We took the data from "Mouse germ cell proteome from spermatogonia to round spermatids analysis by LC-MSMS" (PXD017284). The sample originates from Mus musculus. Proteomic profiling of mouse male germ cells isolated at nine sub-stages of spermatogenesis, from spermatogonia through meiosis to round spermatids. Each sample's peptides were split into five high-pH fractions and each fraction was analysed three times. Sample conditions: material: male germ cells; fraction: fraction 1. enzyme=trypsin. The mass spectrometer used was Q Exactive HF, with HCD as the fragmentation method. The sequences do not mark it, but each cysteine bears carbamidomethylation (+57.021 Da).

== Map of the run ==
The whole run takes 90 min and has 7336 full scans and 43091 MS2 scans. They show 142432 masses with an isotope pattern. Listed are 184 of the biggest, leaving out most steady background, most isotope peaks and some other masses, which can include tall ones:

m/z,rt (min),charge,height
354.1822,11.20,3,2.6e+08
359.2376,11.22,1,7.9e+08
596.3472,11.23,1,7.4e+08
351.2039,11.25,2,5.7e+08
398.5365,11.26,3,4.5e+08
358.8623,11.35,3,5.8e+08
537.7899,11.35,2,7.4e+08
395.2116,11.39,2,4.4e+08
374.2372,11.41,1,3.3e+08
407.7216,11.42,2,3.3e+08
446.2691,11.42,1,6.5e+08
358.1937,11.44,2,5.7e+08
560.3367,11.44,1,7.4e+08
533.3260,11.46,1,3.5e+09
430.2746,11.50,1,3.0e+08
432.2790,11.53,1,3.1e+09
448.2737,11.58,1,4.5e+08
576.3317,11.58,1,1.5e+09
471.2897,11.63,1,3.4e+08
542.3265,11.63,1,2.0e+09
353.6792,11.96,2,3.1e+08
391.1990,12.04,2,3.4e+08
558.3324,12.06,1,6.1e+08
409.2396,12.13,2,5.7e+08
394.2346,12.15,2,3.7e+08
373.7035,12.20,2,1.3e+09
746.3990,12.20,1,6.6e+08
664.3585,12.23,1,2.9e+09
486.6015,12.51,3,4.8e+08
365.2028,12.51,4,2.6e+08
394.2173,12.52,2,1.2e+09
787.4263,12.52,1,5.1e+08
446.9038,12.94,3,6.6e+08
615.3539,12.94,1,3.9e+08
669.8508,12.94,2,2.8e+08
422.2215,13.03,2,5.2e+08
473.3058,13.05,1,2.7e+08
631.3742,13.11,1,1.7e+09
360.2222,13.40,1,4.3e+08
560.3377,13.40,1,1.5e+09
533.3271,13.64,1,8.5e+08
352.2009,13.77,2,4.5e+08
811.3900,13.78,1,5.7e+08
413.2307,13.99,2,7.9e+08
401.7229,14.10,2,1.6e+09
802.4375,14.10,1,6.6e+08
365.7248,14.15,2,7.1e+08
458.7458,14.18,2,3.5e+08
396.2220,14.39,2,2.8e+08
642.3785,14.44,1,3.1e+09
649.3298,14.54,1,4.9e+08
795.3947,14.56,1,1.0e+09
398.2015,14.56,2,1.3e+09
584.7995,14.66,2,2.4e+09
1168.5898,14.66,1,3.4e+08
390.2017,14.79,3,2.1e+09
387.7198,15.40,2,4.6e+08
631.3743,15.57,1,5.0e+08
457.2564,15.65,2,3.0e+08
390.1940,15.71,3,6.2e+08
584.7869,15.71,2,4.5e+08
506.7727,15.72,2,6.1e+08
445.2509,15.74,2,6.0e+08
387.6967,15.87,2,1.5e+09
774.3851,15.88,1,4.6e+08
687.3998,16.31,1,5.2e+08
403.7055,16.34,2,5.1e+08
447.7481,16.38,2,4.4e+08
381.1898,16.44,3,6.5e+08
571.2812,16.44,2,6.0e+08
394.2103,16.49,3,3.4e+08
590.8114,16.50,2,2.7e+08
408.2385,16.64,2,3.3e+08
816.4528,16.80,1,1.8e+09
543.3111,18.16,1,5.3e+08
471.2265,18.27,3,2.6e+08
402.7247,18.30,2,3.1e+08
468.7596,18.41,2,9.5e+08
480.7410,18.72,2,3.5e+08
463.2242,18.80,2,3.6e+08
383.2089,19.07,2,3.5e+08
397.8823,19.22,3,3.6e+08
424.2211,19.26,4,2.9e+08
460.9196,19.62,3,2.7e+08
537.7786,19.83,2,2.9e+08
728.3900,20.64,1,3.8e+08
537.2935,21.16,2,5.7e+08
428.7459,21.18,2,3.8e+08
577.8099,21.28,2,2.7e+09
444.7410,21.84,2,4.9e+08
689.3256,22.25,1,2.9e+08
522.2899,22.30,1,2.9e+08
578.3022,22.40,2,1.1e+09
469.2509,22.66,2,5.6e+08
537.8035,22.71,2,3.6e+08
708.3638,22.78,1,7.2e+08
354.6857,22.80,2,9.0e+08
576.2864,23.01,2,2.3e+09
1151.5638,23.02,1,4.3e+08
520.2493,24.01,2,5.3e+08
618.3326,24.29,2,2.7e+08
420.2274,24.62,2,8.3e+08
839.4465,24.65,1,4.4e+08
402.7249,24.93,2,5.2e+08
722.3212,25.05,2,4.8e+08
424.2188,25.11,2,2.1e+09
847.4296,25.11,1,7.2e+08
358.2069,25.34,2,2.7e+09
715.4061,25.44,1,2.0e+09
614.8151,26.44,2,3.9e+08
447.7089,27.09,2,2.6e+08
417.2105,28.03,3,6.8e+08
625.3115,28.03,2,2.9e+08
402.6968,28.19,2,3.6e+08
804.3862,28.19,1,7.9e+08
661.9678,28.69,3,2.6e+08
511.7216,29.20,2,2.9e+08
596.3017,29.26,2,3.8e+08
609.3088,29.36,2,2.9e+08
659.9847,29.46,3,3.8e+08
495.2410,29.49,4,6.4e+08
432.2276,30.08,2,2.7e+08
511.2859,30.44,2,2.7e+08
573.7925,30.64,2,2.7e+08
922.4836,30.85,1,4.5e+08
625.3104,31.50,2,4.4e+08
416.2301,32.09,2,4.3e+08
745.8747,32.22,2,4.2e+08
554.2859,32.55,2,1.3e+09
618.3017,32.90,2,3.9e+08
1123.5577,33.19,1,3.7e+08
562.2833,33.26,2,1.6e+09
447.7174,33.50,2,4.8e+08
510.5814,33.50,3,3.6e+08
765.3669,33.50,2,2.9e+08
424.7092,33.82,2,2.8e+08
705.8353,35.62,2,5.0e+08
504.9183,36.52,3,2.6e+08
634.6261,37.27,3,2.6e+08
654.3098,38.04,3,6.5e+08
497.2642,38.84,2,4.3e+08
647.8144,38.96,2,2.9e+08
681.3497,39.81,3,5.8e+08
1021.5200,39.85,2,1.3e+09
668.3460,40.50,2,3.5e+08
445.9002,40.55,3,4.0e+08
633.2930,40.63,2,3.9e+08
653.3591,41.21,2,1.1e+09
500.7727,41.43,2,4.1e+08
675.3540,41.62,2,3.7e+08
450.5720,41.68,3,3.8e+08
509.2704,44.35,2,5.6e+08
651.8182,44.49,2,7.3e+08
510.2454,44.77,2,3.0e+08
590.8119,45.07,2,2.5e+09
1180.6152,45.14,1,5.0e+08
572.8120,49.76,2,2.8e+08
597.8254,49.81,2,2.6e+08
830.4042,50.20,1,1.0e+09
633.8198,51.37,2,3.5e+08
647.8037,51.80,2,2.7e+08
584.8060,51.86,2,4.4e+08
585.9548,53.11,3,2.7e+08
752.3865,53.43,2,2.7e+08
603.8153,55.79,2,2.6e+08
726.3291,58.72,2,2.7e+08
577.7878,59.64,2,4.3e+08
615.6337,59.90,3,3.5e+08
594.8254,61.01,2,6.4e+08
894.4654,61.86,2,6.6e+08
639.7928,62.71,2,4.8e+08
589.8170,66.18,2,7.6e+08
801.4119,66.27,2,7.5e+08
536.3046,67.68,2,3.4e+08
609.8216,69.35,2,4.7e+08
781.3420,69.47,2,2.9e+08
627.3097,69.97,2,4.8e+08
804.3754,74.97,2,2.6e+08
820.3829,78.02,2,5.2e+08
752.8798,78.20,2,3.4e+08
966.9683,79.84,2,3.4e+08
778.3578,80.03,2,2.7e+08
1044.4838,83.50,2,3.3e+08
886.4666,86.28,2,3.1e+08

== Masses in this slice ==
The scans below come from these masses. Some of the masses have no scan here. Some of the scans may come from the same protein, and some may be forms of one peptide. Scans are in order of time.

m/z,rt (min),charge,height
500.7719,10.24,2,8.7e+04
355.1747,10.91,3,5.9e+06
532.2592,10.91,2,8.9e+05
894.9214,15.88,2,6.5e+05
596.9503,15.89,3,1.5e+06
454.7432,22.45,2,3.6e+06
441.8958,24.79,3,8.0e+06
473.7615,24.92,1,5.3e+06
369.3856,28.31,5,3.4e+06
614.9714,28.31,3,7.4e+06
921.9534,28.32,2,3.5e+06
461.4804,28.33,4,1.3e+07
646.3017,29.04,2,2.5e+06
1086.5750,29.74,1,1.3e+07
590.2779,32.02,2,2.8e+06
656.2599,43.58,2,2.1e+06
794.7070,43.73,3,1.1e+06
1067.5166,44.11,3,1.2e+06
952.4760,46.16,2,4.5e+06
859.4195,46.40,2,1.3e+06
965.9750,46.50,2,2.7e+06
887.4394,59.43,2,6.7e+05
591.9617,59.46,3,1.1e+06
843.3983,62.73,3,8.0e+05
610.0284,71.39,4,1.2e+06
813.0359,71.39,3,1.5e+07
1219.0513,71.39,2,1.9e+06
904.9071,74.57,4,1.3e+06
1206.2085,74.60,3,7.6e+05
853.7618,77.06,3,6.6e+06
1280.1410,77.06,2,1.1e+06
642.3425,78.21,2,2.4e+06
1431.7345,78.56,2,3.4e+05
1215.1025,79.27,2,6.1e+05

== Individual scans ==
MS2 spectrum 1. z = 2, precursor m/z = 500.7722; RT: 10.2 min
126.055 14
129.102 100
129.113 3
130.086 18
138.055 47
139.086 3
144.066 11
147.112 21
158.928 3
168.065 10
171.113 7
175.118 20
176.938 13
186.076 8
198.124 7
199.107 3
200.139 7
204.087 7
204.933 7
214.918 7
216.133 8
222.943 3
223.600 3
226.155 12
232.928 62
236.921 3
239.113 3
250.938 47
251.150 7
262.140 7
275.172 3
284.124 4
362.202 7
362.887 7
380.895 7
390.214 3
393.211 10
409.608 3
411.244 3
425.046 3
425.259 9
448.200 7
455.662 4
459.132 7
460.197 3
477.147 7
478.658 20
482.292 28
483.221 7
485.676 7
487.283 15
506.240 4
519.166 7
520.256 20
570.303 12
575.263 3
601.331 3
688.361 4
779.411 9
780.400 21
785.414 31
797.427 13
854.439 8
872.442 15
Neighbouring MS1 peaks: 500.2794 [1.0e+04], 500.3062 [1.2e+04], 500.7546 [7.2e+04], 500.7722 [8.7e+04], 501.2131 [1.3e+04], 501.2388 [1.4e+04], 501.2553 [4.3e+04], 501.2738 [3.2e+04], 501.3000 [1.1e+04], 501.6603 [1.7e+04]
Labelled peaks:
- y1+ +K, 147.112
- y2+ +D, 262.140
- y4+ +PK, 487.283
- y5+ +N, 601.331
- y6+ +S, 688.361
- y7+ +P, 785.414
- y7++, 393.211
- y8+ +S, 872.442
- b2+ +KS, 216.133
- b8+, 854.439
- y1-H2O+, 129.102
- y1-NH3+, 130.086
- b2-H2O+, 198.124
- b2-NH3+, 199.107
Candidate peptides:
1) KSPSNPKDK - 99%

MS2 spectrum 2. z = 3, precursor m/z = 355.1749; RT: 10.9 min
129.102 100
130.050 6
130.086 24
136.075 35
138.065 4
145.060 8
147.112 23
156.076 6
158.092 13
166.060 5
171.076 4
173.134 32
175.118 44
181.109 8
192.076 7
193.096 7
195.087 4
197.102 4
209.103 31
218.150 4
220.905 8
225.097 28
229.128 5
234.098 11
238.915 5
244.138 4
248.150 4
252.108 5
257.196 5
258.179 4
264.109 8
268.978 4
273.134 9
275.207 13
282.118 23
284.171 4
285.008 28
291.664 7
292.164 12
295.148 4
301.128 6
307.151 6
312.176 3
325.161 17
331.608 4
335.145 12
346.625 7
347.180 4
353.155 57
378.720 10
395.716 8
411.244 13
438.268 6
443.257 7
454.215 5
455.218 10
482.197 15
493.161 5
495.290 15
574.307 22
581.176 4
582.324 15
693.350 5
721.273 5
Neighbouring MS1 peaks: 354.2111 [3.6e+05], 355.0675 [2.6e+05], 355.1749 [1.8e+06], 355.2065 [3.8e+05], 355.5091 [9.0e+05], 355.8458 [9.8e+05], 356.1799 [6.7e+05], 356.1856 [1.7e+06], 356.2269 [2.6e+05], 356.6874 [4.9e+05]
Labelled peaks:
- y1+ +K, 147.112
- y2+ +K, 275.207
- y3+ +Y, 438.268
- y4+ +G, 495.290
- y4++, 248.150
- y5+ +S, 582.324
- y5++, 291.664
- b2+ +HS, 225.097
- b3+ +G, 282.118
- b4+ +A, 353.155
- b5+ +E, 482.197
- y1-H2O+, 129.102
- y1-NH3+, 130.086
- y2-H2O+, 257.196
- y2-NH3+, 258.179
- y6-H2O+, 693.350
- y6-H2O++, 347.180
- y9-NH3++, 455.218
- b3-H2O+, 264.109
- b4-H2O+, 335.145
- a2+, 197.102
- a4+, 325.161
- Imm-Y, 136.075
Candidate peptides:
1) HSGAESGYKK - 99%

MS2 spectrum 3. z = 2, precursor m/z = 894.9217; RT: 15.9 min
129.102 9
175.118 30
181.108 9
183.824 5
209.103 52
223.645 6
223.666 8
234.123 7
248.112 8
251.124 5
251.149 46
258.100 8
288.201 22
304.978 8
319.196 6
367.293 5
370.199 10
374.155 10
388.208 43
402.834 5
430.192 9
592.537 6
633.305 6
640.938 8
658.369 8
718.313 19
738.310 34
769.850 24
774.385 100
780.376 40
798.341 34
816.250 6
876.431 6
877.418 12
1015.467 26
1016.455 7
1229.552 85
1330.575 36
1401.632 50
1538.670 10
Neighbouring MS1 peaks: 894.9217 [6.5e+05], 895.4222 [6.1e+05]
Labelled peaks:
- y1+ +R, 175.118
- y6+, 718.313
- y11+, 1229.552
- y13+ +AT, 1401.632
- y14++ +H, 769.850
- b2+ +IH, 251.149
- b3+ +H, 388.208
- b3-H2O+, 370.199
Candidate peptides:
1) IHHATPSQAQPEGEMR - 90%

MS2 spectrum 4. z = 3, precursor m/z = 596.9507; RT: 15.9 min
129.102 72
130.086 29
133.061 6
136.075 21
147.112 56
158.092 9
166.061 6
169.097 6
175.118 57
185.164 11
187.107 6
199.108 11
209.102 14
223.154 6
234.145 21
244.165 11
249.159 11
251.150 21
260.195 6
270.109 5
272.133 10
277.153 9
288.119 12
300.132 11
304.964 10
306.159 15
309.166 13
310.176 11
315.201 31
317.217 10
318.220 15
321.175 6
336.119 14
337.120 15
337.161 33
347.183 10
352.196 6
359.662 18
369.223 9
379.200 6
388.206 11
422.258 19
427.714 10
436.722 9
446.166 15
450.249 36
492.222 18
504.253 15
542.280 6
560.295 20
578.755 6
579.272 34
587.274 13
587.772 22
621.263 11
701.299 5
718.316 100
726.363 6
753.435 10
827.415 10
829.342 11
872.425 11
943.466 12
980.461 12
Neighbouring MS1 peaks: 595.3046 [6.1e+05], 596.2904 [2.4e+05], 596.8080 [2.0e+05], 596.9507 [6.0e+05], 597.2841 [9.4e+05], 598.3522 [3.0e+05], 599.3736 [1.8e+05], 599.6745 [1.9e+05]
Same neutral mass as scan 3, in a different charge state and at about the same time. The peaks in common include scan 3's b2+, b3+, y1+ and y6+.
Labelled peaks:
- y1+ +R, 175.118
- y2+ +M, 306.159
- y4+ +GE, 492.222
- y5+ +E, 621.263
- y6+ +P, 718.316
- y6++, 359.662
- b2+ +IH, 251.150
- b3+ +H, 388.206
- b5+ +AT, 560.295
- b8+ +PSQ, 872.425
- b8++, 436.722
- b9+ +A, 943.466
- y1-NH3+, 158.092
- y3-H2O++, 209.102
- y7-NH3+, 829.342
- b5-H2O+, 542.280
- b7-H2O+, 726.363
- b8-H2O++, 427.714
- a2+, 223.154
Candidate peptides:
1) IHHATPSQAQPEGEMR - 99%

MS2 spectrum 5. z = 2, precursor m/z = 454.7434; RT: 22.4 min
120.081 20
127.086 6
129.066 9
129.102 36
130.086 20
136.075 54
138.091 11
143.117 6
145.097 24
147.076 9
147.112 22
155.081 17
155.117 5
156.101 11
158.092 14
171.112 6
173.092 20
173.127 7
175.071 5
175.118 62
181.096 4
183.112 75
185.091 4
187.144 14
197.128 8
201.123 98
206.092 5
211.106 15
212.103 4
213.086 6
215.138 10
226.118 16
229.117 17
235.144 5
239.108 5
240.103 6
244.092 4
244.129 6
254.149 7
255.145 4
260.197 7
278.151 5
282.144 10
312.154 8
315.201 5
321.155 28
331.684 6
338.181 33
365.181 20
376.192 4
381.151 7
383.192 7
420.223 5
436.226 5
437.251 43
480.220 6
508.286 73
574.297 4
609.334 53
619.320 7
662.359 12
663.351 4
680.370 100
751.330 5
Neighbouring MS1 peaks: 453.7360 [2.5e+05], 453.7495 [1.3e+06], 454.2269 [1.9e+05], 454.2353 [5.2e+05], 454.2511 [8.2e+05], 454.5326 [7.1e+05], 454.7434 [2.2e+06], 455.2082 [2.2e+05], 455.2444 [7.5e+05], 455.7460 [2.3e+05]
Labelled peaks:
- y1+ +R, 175.118
- y2+ +Y, 338.181
- y3+ +V, 437.251
- y4+ +A, 508.286
- y5+ +T, 609.334
- y6+ +A, 680.370
- b2+ +EV, 229.117
- y1-NH3+, 158.092
- y2-NH3+, 321.155
- y3-NH3+, 420.223
- y6-H2O+, 662.359
- y6-NH3+, 663.351
- y6-H2O++, 331.684
- b2-H2O+, 211.106
- b3-H2O+, 282.144
- b4-H2O+, 383.192
- a2+, 201.123
- int VA-CO, 143.117
- int AT-CO, 145.097
- int AT-H2O, 155.081
- int VA, 171.112
- int AT, 173.092
- int ATA-H2O, 226.118
- int ATA, 244.129
- Imm-Y, 136.075
Candidate peptides:
1) EVATAVYR - 99%

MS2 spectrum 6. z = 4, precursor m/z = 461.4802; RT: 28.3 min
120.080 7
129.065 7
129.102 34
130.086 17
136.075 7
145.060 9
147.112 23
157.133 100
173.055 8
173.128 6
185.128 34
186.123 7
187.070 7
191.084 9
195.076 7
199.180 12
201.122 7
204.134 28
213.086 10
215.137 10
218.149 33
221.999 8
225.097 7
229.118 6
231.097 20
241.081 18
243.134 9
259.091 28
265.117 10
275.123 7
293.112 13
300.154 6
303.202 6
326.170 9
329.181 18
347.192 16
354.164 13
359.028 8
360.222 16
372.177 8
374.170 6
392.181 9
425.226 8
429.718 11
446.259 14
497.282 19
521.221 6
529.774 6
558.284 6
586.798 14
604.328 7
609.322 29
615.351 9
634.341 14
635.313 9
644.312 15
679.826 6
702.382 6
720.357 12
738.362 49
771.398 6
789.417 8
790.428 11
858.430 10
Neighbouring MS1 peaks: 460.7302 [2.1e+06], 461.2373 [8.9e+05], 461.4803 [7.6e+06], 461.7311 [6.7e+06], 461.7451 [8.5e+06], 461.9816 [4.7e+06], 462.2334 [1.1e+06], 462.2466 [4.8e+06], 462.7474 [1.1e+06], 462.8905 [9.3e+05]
Labelled peaks:
- y1+ +K, 147.112
- y2+ +G, 204.134
- y3+ +V, 303.202
- y4+ +G, 360.222
- y5+ +H, 497.282
- y6+ +H, 634.341
- y7+ +H, 771.398
- y8+ +S, 858.430
- y8++, 429.718
- y10++ +SL, 529.774
- y11++ +G, 558.284
- y12++ +G, 586.798
- y13++ +N[Deamidated], 644.312
- y14++ +A, 679.826
- b2+ +EE, 259.091
- b3+ +I, 372.177
- y1-H2O+, 129.102
- y1-NH3+, 130.086
- y2-H2O+, 186.123
- b2-H2O+, 241.081
- b3-H2O+, 354.164
- a2+, 231.097
- int LAN[Deamidated], 300.154
Candidate peptides:
1) EEILAN[Deamidated]GGSLSHHHGVGK - 99%

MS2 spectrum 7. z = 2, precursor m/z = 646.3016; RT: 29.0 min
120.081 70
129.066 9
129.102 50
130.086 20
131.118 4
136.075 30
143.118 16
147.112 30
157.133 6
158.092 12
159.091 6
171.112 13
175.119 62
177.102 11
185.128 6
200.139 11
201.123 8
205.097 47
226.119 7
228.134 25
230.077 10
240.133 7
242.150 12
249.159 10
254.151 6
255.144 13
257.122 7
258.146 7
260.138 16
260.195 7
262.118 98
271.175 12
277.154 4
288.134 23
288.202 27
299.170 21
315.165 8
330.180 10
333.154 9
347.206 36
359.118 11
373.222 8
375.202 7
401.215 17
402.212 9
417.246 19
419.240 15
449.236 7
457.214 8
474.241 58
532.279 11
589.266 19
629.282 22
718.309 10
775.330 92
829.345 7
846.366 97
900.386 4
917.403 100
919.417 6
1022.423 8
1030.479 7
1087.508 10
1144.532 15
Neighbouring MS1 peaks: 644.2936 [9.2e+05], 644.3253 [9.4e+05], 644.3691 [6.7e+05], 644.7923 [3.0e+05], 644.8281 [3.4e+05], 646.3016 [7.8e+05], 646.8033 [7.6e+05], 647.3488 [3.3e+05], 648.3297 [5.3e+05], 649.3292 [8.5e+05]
Labelled peaks:
- y1+ +R, 175.119
- y4+ +NGQ, 474.241
- y5+ +D, 589.266
- y6+ +E, 718.309
- y7+ +G, 775.330
- y8+ +A, 846.366
- y9+ +A, 917.403
- y10+ +L, 1030.479
- y11+ +G, 1087.508
- y12+ +G, 1144.532
- b2+ +FG, 205.097
- b3+ +G, 262.118
- b4+ +L, 375.202
- y1-NH3+, 158.092
- y4-NH3+, 457.214
- y8-NH3+, 829.345
- a2+, 177.102
- a4+, 347.206
- int AG, 129.066
- int GL-CO, 143.118
- int LA-CO, 157.133
- int GL, 171.112
- int LA, 185.128
- int GGL, 228.134
- int DN, 230.077
- int GLA, 242.150
- int GGLA, 299.170
- int EDN, 359.118
- Imm-F, 120.081
Candidate peptides:
1) FGGLAAGEDNGQR - 99%

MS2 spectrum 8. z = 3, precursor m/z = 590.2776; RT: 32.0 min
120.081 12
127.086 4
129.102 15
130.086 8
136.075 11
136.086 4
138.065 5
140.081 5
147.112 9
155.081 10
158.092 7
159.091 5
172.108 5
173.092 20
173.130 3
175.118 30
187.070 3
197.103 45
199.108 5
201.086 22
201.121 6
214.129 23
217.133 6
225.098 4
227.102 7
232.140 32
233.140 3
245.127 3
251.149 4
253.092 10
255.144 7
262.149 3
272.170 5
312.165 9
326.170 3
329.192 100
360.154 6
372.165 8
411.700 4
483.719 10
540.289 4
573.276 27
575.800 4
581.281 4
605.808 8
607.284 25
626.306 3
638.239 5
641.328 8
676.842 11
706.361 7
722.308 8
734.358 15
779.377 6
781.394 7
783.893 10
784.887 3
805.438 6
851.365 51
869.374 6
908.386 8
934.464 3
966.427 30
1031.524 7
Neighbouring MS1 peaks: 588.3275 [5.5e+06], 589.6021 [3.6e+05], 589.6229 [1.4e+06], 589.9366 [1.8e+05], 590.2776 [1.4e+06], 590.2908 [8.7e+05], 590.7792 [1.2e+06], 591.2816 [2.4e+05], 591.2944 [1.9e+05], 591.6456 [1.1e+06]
Labelled peaks:
- y1+ +R, 175.118
- y6+, 706.361
- y7+ +V, 805.438
- y8+ +E, 934.464
- y9+ +P, 1031.524
- b2+ +DH, 253.092
- y1-NH3+, 158.092
- a2+, 225.098
- Imm-F, 120.081
Candidate peptides:
1) DHSCVHPEVVGNFNR picked at isotope +2 - 80%
2) DPSWAGSQAHRDSPQK picked at isotope +2 - 5%
3) something else - 15%
More than one sequence is compatible with the scan.

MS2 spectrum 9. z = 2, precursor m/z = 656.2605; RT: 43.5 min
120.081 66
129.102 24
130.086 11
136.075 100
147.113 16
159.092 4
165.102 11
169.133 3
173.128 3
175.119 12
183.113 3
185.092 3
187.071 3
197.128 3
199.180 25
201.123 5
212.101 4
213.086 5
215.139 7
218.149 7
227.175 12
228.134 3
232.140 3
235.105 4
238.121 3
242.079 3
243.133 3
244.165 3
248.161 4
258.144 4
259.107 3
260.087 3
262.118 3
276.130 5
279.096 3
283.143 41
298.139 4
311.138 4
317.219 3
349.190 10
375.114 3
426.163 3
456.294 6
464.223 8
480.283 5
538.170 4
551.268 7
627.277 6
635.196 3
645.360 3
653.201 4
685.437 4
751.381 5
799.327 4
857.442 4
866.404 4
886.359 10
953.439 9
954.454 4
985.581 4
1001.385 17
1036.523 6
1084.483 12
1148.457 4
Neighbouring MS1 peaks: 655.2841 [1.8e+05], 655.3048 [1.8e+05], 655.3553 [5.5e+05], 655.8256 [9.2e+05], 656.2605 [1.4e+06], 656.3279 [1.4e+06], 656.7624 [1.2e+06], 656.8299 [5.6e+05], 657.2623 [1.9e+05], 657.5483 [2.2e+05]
Labelled peaks:
- y1+ +K, 147.113
- y2+ +A, 218.149
- y3+ +M, 349.190
- y5+ +YN[Deamidated], 627.277
- y7+ +GD, 799.327
- y8+ +S, 886.359
- y9+ +D, 1001.385
- y10+ +F, 1148.457
- b2+ +YF, 311.138
- b3+ +D, 426.163
- y1-H2O+, 129.102
- y1-NH3+, 130.086
- y2-NH3+, 201.123
- a2+, 283.143
- int DSG-H2O, 242.079
- int DSG, 260.087
- int DY, 279.096
- int DSGD, 375.114
- Imm-F, 120.081
- Imm-Y, 136.075
Candidate peptides:
1) YFDSGDYN[Deamidated]MAK - 99%

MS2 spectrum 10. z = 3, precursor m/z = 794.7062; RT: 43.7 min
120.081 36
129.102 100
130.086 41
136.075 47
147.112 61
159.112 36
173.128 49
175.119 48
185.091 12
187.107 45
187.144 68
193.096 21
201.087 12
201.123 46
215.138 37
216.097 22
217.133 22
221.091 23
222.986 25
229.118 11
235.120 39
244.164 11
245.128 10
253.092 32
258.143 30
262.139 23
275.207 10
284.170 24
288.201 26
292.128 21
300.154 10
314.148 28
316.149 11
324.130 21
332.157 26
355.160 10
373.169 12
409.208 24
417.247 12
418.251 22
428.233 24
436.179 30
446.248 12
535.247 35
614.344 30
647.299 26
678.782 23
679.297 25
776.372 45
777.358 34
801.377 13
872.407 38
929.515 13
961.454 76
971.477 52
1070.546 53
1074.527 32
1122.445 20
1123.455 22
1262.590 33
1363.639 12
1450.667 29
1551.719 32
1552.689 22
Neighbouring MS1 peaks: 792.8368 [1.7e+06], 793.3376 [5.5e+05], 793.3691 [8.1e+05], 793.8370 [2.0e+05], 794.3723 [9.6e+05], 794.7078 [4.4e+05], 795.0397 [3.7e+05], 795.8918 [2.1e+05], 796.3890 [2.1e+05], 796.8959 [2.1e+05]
Labelled peaks:
- y1+ +K, 147.112
- y2+ +K, 275.207
- y8+, 961.454
- y9+ +I, 1074.527
- y11+ +GM, 1262.590
- y12+ +T, 1363.639
- y13+ +S, 1450.667
- y14+ +T, 1551.719
- y14++, 776.372
- b2+ +VS, 187.107
- y1-H2O+, 129.102
- y1-NH3+, 130.086
- y4-NH3++, 258.143
- a2+, 159.112
- int IGE, 300.154
- int SID, 316.149
- int SIDG, 373.169
Candidate peptides:
1) VSIDGSDGVTSTGMIGENEQEKK picked at isotope +1 - 90%

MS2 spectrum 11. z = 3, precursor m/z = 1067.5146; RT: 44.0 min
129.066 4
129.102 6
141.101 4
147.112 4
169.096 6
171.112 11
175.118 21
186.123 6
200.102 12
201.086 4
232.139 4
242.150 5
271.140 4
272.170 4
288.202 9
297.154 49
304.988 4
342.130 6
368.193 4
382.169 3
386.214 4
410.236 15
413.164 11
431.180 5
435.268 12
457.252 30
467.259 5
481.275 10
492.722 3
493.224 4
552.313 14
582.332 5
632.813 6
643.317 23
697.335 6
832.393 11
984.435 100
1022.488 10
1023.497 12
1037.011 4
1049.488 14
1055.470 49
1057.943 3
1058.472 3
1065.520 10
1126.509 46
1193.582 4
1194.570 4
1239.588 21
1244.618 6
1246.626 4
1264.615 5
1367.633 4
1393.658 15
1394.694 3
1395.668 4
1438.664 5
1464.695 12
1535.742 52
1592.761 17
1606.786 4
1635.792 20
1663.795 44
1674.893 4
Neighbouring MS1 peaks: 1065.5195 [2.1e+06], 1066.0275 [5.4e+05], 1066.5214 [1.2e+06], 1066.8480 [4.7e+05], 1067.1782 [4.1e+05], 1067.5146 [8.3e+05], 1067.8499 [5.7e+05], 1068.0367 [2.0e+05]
Labelled peaks:
- y1+ +R, 175.118
- y2+ +P, 272.170
- y4+ +GG, 386.214
- y5+ +A, 457.252
- y7+ +AD, 643.317
- y10+ +PED, 984.435
- y10++, 492.722
- y11+ +A, 1055.470
- y12+ +A, 1126.509
- y13+ +L, 1239.588
- y14+ +Q, 1367.633
- y15+ +A, 1438.664
- y16+ +P, 1535.742
- y17+ +A, 1606.786
- b2+ +VA, 171.112
- b3+ +A, 242.150
- b6+ +SPR, 582.332
- b11+, 1065.520
- b12+ +Q, 1193.582
- b13+ +A, 1264.615
- b13++, 632.813
- b14+ +E, 1393.658
- b14++, 697.335
- b15+ +A, 1464.695
- b16+ +Q, 1592.761
- b17+ +A, 1663.795
- b17++, 832.393
- b21++, 1037.011
- b13-H2O+, 1246.626
- a17+, 1635.792
- int GA, 129.066
- int AP-CO, 141.101
- int AP, 169.096
- int QA, 200.102
- int AE, 201.086
- int AQA, 271.140
- int QAP, 297.154
- int PED, 342.130
- int AQAP, 368.193
- int PAQL, 410.236
- int APED, 413.164
- int PAQLA, 481.275
- int PAQLAA, 552.313
- y10++ iso1, 493.224
Candidate peptides:
1) VAASPRPGAEEQAEAQAPAQLAAPEDADAGGPR picked at isotope +2 - 99%

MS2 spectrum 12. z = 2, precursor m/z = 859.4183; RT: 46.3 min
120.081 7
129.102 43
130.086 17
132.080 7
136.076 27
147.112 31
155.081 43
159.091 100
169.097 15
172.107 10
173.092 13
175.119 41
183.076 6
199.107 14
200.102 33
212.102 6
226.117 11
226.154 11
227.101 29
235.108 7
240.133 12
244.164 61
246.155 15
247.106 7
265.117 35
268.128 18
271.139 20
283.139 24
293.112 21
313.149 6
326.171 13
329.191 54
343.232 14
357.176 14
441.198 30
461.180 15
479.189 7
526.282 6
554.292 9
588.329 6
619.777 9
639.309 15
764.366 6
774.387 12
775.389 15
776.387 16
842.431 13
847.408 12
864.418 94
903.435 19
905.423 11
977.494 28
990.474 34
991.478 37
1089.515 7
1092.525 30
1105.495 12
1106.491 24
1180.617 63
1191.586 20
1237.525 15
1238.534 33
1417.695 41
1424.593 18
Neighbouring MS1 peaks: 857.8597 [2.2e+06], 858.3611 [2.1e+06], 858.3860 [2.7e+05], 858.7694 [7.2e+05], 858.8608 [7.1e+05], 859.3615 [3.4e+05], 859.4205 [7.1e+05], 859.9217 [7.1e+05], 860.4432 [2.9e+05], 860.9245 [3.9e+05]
Labelled peaks:
- y1+ +K, 147.112
- y6+, 639.309
- y8+ +PQ, 864.418
- y9+ +L, 977.494
- y10+ +D, 1092.525
- y11+ +V, 1191.586
- y13+ +PE, 1417.695
- b2+ +AT, 173.092
- y1-H2O+, 129.102
- y1-NH3+, 130.086
- y8-NH3+, 847.408
- y14-H2O++, 764.366
- b2-H2O+, 155.081
- b3-H2O+, 283.139
- int PQS, 313.149
- int PEV, 326.171
- int PEVD, 441.198
- Imm-F, 120.081
Candidate peptides:
1) ATQPEVDLPQSSGNFK - 99%

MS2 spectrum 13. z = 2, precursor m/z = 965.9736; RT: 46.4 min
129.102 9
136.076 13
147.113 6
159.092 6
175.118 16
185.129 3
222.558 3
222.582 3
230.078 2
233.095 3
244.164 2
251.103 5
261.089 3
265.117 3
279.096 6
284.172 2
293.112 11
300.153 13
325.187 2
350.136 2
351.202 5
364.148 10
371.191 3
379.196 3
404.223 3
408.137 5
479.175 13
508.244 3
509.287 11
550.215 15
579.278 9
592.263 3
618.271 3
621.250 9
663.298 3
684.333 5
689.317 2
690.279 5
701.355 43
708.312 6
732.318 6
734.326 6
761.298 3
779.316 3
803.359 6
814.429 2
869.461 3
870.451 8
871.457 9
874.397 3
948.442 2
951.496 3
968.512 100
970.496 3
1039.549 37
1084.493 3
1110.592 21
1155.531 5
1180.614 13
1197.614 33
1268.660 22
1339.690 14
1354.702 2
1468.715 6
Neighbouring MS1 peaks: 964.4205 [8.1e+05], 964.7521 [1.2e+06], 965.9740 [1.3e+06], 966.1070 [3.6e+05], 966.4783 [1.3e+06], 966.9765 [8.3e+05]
Labelled peaks:
- y1+ +R, 175.118
- y3+ +QT, 404.223
- y6+ +PAE, 701.355
- y7+ +I, 814.429
- y8+ +G, 871.457
- y9+ +P, 968.512
- y10+ +A, 1039.549
- y11+ +A, 1110.592
- y12+ +S, 1197.614
- y13+ +A, 1268.660
- y14+ +A, 1339.690
- y15+ +E, 1468.715
- b2+ +IA, 185.129
- b3+ +D, 300.153
- b5+ +YE, 592.263
- b6+ +A, 663.298
- b7+ +A, 734.326
- y6-NH3+, 684.333
- y9-NH3+, 951.496
- b8-H2O+, 803.359
- b9-H2O+, 874.397
- int DY-CO, 251.103
- int YE-CO, 265.117
- int DY, 279.096
- int YE, 293.112
- int ADY, 350.136
- int YEA, 364.148
- int DYE, 408.137
- int ADYE, 479.175
- Imm-Y, 136.076
Candidate peptides:
1) IADYEAASAAPGIPAEQTR - 99%

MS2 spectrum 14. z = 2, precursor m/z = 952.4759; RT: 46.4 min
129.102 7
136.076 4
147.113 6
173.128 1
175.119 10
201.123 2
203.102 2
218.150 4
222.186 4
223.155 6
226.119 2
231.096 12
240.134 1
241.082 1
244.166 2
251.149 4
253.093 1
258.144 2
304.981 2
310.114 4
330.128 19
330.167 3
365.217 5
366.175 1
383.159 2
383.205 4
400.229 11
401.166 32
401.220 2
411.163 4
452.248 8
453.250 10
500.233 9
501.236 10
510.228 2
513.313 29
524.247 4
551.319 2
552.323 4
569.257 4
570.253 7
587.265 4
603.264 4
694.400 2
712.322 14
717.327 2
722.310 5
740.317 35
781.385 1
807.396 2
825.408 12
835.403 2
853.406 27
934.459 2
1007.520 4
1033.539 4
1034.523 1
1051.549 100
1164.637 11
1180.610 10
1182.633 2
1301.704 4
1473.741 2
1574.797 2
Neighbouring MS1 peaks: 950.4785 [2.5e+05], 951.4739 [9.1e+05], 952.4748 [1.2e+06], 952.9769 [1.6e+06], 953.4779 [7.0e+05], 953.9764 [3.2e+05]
Labelled peaks:
- y1+ +R, 175.119
- y3+ +PQ, 400.229
- y4+ +L, 513.313
- y9+, 1051.549
- y10+ +I, 1164.637
- y11+ +H, 1301.704
- y13+ +GD, 1473.741
- y14+ +T, 1574.797
- b2+ +TE, 231.096
- b3+ +V, 330.167
- b6+ +TGD, 603.264
- b7+ +H, 740.317
- b8+ +I, 853.406
- y3-NH3+, 383.205
- y9-H2O+, 1033.539
- y9-NH3+, 1034.523
- b7-H2O+, 722.310
- b8-H2O+, 835.403
- a2+, 203.102
- a7+, 712.322
- a8+, 825.408
- int VT-CO, 173.128
- int VT, 201.123
- int HI-CO, 223.155
- int PQ, 226.119
- int VTG-H2O, 240.134
- int HI, 251.149
- int DH, 253.093
- int VTG, 258.144
- int GDH, 310.114
- int DHI, 366.175
- int TGDH, 411.163
Candidate peptides:
1) TEVTGDHIPTPQDLPQR - 99%

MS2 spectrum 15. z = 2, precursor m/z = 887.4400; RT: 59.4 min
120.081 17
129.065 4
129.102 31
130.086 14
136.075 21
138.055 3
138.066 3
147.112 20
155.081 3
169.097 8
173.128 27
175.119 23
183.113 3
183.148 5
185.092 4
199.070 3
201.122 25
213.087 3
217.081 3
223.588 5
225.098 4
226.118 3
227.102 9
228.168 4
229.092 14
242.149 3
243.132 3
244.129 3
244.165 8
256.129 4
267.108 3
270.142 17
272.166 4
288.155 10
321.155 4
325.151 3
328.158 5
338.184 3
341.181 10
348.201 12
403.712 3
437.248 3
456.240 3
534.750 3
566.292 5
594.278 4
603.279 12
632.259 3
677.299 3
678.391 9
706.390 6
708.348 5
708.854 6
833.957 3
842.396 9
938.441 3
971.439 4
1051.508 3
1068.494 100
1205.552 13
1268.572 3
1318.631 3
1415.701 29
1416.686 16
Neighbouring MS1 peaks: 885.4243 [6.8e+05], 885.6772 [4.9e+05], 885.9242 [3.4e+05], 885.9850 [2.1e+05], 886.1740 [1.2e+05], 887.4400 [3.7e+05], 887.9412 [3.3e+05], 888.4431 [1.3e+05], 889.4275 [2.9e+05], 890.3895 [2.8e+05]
Labelled peaks:
- y1+ +R, 175.119
- y2+ +Y, 338.184
- y3+ +V, 437.248
- y4+ +E, 566.292
- y6+ +FE, 842.396
- y7+ +E, 971.439
- y8+ +P, 1068.494
- y8++, 534.750
- y9+ +H, 1205.552
- y9++, 603.279
- y10+ +L, 1318.631
- y11+ +P, 1415.701
- y11++, 708.348
- b2+ +SL, 201.122
- b3+ +S, 288.155
- b5+ +AP, 456.240
- b7+ +LH, 706.390
- y2-NH3+, 321.155
- y9-H2O++, 594.278
- b2-H2O+, 183.113
- b3-H2O+, 270.142
- b4-H2O+, 341.181
- a2+, 173.128
- a7+, 678.391
- int AP, 169.097
- int PE, 227.102
- int SAP, 256.129
- int PLH, 348.201
- Imm-F, 120.081
- Imm-Y, 136.075
- y11++ iso1, 708.854
Candidate peptides:
1) SLSAPLHPEFEEVYR - 99%

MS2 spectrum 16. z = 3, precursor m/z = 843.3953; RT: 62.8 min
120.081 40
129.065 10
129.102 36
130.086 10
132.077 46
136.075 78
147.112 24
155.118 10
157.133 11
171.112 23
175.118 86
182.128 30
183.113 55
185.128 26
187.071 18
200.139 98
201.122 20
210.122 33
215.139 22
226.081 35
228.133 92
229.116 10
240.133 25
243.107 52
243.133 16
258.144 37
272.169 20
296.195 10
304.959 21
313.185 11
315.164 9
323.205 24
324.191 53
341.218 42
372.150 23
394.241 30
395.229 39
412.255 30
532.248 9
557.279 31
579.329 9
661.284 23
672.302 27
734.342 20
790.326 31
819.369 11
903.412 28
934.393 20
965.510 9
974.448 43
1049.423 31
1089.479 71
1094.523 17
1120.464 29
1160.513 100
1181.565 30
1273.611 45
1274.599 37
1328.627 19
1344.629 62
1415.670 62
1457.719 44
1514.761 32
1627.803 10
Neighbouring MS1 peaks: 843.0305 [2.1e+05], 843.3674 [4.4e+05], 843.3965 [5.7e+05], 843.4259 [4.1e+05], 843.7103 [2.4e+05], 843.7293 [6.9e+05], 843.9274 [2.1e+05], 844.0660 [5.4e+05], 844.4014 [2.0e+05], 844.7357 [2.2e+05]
Labelled peaks:
- y1+ +R, 175.118
- y4+ +YQL, 579.329
- y7+ +EEK, 965.510
- y9+ +SE, 1181.565
- y10+ +F, 1328.627
- y11+ +S, 1415.670
- y12+ +V, 1514.761
- y13+ +L, 1627.803
- b2+ +NQ, 243.107
- b3+ +E, 372.150
- b2-NH3+, 226.081
- Imm-F, 120.081
- Imm-Y, 136.075
Candidate peptides:
1) NQEQGDSAALVSFSEEEKYQLR - 90%
Apparently also in the isolation window: QVIALADAIEENQDR [z=2] - b2+ 228.133, b3+ 341.218, b4+ 412.255, y4+ 532.248, y5+ 661.284, y6+ 790.326, y7+ 903.412, y8+ 974.448, y9+ 1089.479, y10+ 1160.513, y12+ 1344.629, y13+ 1457.719

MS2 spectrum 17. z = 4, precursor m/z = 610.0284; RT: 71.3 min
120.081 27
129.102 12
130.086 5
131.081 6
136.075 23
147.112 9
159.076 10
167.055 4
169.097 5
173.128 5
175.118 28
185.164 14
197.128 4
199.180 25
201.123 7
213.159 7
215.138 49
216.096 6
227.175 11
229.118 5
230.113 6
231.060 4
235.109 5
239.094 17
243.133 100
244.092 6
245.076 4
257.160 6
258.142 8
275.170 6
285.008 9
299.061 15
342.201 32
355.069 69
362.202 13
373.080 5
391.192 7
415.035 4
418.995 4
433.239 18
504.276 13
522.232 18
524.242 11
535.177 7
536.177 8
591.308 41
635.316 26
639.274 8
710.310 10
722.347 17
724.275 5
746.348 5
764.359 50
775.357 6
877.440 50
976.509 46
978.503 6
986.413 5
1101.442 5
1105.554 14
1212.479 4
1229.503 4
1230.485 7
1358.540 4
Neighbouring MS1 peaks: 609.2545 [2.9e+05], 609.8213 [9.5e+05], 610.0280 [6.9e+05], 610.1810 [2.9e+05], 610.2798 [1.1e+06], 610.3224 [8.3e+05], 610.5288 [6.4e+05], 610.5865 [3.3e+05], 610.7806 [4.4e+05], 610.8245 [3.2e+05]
Labelled peaks:
- y1+ +K, 147.112
- y2+ +Q, 275.170
- y3+ +S, 362.202
- y4+ +A, 433.239
- y5+ +A, 504.276
- y6+ +S, 591.308
- y7+ +M, 722.347
- y11+, 1212.479
- b2+ +IL, 227.175
- y1-H2O+, 129.102
- y1-NH3+, 130.086
- y2-H2O+, 257.160
- y2-NH3+, 258.142
- a2+, 199.180
- int SAA, 230.113
- Imm-Y, 136.075
Candidate peptides:
1) ILQDYVEHQVDDEMMSAASQK - 99%
Apparently also in the isolation window: IEVIEIMTDR [z=2] - y1+ 175.118, b2+ 243.133, b3+ 342.201, y3+ 391.192, y4+ 522.232, y5+ 635.316, y6+ 764.359, y7+ 877.440, y8+ 976.509, y9+ 1105.554

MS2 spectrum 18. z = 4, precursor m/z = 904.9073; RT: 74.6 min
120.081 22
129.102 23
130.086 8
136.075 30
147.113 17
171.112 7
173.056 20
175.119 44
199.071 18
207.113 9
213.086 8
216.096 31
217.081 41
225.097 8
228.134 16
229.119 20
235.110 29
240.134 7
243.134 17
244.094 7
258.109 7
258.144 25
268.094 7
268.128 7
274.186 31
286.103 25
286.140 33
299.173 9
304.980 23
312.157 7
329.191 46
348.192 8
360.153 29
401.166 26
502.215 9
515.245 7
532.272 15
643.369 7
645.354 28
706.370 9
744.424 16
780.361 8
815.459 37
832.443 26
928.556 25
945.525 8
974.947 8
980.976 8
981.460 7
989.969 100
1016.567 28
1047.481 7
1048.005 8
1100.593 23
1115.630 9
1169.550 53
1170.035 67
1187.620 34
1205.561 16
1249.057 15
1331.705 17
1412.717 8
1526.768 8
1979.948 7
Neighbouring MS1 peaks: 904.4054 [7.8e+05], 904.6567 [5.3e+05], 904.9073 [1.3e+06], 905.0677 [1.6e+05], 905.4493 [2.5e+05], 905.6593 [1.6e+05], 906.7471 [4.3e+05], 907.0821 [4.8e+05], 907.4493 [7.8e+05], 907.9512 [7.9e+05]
Labelled peaks:
- y1+ +R, 175.119
- y2+ +V, 274.186
- y4+ +EE, 532.272
- y5+ +I, 645.354
- y6+ +V, 744.424
- y7+ +A, 815.459
- y8+ +I, 928.556
- y10+ +GD, 1100.593
- y11+ +S, 1187.620
- y13++ +SH, 706.370
- y18++, 989.969
- y19++ +D, 1047.481
- y21++ +PF, 1169.550
- b2+ +DG, 173.056
- b3+ +L, 286.140
- b4+ +D, 401.166
- b5+ +T, 502.215
- y4-NH3+, 515.245
- y18-NH3++, 981.460
- b3-H2O+, 268.128
- a3+, 258.144
- int GL, 171.112
- int DT-H2O, 199.071
- int DP, 213.086
- int DT, 217.081
- int HS, 225.097
- int LN, 228.134
- int LD, 229.119
- int EL, 243.134
- int LNA, 299.173
- int PFD, 360.153
- Imm-F, 120.081
Candidate peptides:
1) DGLDTSSSSELNAPFDPHSMDSHSGDIAVIEEVR picked at isotope +2 - 98%

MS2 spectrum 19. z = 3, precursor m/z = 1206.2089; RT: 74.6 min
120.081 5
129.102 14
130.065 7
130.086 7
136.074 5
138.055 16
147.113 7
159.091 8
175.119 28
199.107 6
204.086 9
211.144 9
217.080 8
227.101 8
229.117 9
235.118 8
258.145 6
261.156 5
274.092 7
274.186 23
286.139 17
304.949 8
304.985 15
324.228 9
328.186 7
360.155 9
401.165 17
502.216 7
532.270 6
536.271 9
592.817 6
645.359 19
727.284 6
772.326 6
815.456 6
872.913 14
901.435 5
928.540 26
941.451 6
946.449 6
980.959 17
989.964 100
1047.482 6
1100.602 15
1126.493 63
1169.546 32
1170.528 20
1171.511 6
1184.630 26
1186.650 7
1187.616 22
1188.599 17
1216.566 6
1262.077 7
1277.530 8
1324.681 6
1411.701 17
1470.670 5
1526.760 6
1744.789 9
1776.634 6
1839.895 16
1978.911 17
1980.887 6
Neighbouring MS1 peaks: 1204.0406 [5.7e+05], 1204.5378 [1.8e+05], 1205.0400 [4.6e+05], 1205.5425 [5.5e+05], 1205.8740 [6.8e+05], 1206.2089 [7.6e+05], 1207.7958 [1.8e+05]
Labelled peaks:
- y1+ +R, 175.119
- y2+ +V, 274.186
- y4+ +EE, 532.270
- y5+ +I, 645.359
- y7+ +AV, 815.456
- y8+ +I, 928.540
- y10+ +GD, 1100.602
- y11+ +S, 1187.616
- y12+ +H, 1324.681
- y13+ +S, 1411.701
- y14+ +D, 1526.760
- y16+ +SM, 1744.789
- y16++, 872.913
- y17++ +H, 941.451
- y18+ +P, 1978.911
- y18++, 989.964
- y19++ +D, 1047.482
- y21++ +PF, 1169.546
- y23++ +NA, 1262.077
- b3+ +DGL, 286.139
- b4+ +D, 401.165
- b5+ +T, 502.216
- b13+, 1277.530
- y18-H2O++, 980.959
- a3+, 258.145
- int DT, 217.080
- int LD, 229.117
- int PH, 235.118
- int PFD, 360.155
- Imm-F, 120.081
Candidate peptides:
1) DGLDTSSSSELNAPFDPHSMDSHSGDIAVIEEVR picked at isotope +2 - 99%

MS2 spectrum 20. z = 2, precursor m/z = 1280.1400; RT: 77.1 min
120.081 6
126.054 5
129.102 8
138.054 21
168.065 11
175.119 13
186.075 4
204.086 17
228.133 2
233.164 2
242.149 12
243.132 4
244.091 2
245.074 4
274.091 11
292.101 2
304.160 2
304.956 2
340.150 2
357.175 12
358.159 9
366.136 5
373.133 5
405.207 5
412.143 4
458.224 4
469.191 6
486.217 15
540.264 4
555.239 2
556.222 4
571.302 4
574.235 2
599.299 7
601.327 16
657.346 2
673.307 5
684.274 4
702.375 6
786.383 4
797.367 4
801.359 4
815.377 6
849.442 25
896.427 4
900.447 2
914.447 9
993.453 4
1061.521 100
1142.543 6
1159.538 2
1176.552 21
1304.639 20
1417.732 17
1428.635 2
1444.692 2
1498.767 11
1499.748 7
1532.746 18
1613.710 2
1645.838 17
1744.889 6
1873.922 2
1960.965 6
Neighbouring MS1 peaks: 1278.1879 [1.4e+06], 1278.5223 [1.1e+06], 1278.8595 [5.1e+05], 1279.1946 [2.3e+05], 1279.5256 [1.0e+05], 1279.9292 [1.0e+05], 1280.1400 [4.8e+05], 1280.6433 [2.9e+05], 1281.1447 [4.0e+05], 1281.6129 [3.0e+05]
Labelled peaks:
- y1+ +R, 175.119
- y2+ +E, 304.160
- y3+ +T, 405.207
- y5+ +PV, 601.327
- y6+ +T, 702.375
- y7+ +F, 849.442
- y9+ +PD, 1061.521
- y10+ +D, 1176.552
- y11+ +K, 1304.639
- y12+ +I, 1417.732
- y13+ +D, 1532.746
- y14+ +I, 1645.838
- y15+ +V, 1744.889
- y16+ +E, 1873.922
- y17+ +S, 1960.965
- b2+ +LQ, 242.149
- b3+ +D, 357.175
- b4+ +E, 486.217
- b5+ +L, 599.299
- b7+ +SE, 815.377
- b8+ +V, 914.447
- b10+ +ID, 1142.543
- b13+ +IKD, 1498.767
- b3-NH3+, 340.150
- b4-NH3+, 469.191
- b7-H2O+, 797.367
- b8-H2O+, 896.427
- a4+, 458.224
- a5+, 571.302
- int EL, 243.132
- int QD, 244.091
- int DE, 245.074
- int DEL, 358.159
- int QDE, 373.133
- Imm-F, 120.081
Candidate peptides:
1) LQDELSEVIDIKDPDFTPVTER - 99%

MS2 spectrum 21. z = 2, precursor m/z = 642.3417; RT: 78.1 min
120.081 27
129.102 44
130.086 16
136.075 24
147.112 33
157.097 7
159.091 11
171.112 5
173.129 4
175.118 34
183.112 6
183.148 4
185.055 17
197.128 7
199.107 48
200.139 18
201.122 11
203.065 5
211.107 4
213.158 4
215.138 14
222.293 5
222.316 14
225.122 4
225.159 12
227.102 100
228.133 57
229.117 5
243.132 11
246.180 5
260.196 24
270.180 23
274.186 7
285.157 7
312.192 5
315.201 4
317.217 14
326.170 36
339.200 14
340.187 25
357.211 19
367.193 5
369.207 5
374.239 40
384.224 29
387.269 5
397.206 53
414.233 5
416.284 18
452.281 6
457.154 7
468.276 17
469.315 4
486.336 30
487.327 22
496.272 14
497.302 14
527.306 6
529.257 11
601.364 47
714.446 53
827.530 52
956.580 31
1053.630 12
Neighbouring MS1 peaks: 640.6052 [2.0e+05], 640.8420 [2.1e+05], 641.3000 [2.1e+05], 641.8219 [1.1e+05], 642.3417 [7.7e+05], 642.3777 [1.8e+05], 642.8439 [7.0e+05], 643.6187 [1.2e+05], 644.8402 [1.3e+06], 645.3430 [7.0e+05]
Labelled peaks:
- y1+ +R, 175.118
- y2+ +V, 274.186
- y3+ +L, 387.269
- y4+ +V, 486.336
- y5+ +D, 601.364
- y6+ +I, 714.446
- y7+ +L, 827.530
- y8+ +E, 956.580
- y9+ +P, 1053.630
- b4+, 457.154
- y4-NH3+, 469.315
- a2+, 203.065
- int PEL, 340.187
Candidate peptides:
1) DDPELIDVLVR - 99%

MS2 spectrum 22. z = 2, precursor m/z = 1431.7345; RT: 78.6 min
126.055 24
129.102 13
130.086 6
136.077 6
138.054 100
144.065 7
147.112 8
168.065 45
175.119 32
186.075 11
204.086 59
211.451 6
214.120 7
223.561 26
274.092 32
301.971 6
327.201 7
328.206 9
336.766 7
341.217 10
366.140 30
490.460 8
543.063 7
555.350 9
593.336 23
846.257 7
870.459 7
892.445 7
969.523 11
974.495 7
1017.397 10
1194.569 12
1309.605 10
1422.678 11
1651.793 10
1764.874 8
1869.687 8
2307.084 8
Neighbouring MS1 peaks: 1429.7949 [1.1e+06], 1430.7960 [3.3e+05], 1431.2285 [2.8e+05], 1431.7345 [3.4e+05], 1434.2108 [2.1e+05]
Labelled peaks:
- y1+ +R, 175.119
- y5+, 593.336
- y11+, 1194.569
- y12+ +D, 1309.605
- y13+ +L, 1422.678
- b5+, 555.350
- b8+ +GEE, 870.459
- b9+ +V, 969.523
- Imm-Y, 136.077
Candidate peptides:
1) KVVLDGEEVQIDILDTAGQEDYAAIR picked at isotope +2 - 90%

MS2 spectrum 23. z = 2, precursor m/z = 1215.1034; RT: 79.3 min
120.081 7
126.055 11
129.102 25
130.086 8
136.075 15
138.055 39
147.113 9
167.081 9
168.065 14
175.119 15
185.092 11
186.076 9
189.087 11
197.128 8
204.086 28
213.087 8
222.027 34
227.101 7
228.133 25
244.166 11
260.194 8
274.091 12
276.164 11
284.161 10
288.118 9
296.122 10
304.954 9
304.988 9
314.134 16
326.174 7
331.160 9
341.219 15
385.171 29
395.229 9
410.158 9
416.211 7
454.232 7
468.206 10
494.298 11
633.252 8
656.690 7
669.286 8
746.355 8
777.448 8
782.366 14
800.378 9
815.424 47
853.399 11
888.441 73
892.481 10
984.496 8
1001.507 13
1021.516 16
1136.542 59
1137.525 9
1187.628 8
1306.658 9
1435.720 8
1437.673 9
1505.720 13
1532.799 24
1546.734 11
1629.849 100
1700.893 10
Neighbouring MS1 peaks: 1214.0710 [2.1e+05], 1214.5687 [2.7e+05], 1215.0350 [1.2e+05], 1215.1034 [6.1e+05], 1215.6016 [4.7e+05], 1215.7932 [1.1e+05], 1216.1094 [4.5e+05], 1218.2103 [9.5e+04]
Labelled peaks:
- y1+ +K, 147.113
- y2+ +L, 260.194
- y6+, 777.448
- y7+ +D, 892.481
- y8+ +E, 1021.516
- y9+ +N[Deamidated], 1136.542
- y12+ +SIV, 1435.720
- y13+ +P, 1532.799
- y14+ +P, 1629.849
- y14++, 815.424
- y15+ +A, 1700.893
- b2+ +TS, 189.087
- b4+ +IN, 416.211
- b8+, 800.378
- y1-H2O+, 129.102
- y1-NH3+, 130.086
- b3-H2O+, 284.161
- b8-H2O+, 782.366
- int SEA, 288.118
- int PSE-H2O, 296.122
- int PSE, 314.134
- int PSEA, 385.171
- int PPSI, 395.229
- int PPSIV, 494.298
- Imm-F, 120.081
Candidate peptides:
1) TSINPSEAPPSIVN[Deamidated]EDFLQELK - 99%

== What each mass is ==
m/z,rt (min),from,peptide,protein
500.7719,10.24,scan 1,KSPSNPKDK,Qrich1
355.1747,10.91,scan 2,HSGAESGYKK,Lyar
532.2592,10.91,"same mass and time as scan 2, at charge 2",HSGAESGYKK,Lyar
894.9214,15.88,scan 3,IHHATPSQAQPEGEMR,Ccdc92
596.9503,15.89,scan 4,IHHATPSQAQPEGEMR,Ccdc92
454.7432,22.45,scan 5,EVATAVYR,Ncapg2
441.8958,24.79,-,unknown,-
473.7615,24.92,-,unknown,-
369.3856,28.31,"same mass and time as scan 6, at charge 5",EEILAN[Deamidated]GGSLSHHHGVGK,Agps
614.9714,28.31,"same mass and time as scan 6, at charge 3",EEILAN[Deamidated]GGSLSHHHGVGK,Agps
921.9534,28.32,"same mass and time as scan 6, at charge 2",EEILAN[Deamidated]GGSLSHHHGVGK,Agps
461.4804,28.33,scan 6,EEILAN[Deamidated]GGSLSHHHGVGK,Agps
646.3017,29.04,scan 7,FGGLAAGEDNGQR,Agps
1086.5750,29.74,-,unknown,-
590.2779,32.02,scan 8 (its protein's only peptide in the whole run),DHSCVHPEVVGNFNR picked at isotope +2 (uncertain),"Brip1, if the peptide is right (rests on one peptide)"
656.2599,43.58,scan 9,YFDSGDYN[Deamidated]MAK,Arpp19 (or a close relative)
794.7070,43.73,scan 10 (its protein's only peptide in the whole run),VSIDGSDGVTSTGMIGENEQEKK picked at isotope +1,Znf143 (rests on one peptide)
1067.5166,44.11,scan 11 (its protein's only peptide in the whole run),VAASPRPGAEEQAEAQAPAQLAAPEDADAGGPR picked at isotope +2,Gtf3c1 (rests on one peptide)
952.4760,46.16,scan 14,TEVTGDHIPTPQDLPQR,Arpp19
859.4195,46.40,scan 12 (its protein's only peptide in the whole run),ATQPEVDLPQSSGNFK,Sharpin (rests on one peptide)
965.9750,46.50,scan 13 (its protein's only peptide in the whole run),IADYEAASAAPGIPAEQTR,Timm10b (rests on one peptide)
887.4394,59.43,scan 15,SLSAPLHPEFEEVYR,Ccdc92
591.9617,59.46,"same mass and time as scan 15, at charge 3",SLSAPLHPEFEEVYR,Ccdc92
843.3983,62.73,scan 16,NQEQGDSAALVSFSEEEKYQLR,Shq1
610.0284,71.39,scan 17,ILQDYVEHQVDDEMMSAASQK,Asns
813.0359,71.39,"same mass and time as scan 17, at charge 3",ILQDYVEHQVDDEMMSAASQK,Asns
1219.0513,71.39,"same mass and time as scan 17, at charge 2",ILQDYVEHQVDDEMMSAASQK,Asns
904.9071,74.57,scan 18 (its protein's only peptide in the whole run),DGLDTSSSSELNAPFDPHSMDSHSGDIAVIEEVR picked at isotope +2,Gtf3c1 (rests on one peptide)
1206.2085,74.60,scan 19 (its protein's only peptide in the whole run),DGLDTSSSSELNAPFDPHSMDSHSGDIAVIEEVR picked at isotope +2,Gtf3c1 (rests on one peptide)
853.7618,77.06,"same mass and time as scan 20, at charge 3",LQDELSEVIDIKDPDFTPVTER,Shq1
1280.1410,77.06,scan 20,LQDELSEVIDIKDPDFTPVTER,Shq1
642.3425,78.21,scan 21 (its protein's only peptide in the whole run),DDPELIDVLVR,Skic3 (rests on one peptide)
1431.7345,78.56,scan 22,KVVLDGEEVQIDILDTAGQEDYAAIR picked at isotope +2,Ralb (or a close relative)
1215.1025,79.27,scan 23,TSINPSEAPPSIVN[Deamidated]EDFLQELK,Agps

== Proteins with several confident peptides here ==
- Scans 3, 4 and 15: 2 peptides of Coiled-coil domain-containing protein 92 (Ccdc92, Q8VDN4). These scans cover residues 192-206 and 278-293 of its 314 residues.
- Scans 6, 7 and 23: 3 peptides of Alkyldihydroxyacetonephosphate synthase, peroxisomal (Agps, Q8C0I1). These scans cover residues 135-156, 478-490 and 591-608 of its 645 residues.
- Scans 9 and 14: 2 peptides of cAMP-regulated phosphoprotein 19 (Arpp19, P56212). These scans cover residues 59-69 and 85-101 of its 112 residues. 1 of the peptides could also come from a close relative.
- Scans 11, 18 and 19: 2 peptides of General transcription factor 3C polypeptide 1 (Gtf3c1, Q8K284). These scans cover residues 552-585 and 1887-1919 of its 2101 residues.
- Scans 16 and 20: 2 peptides of Protein SHQ1 homolog (Shq1, Q7TMX5). These scans cover residues 163-184 and 235-256 of its 569 residues.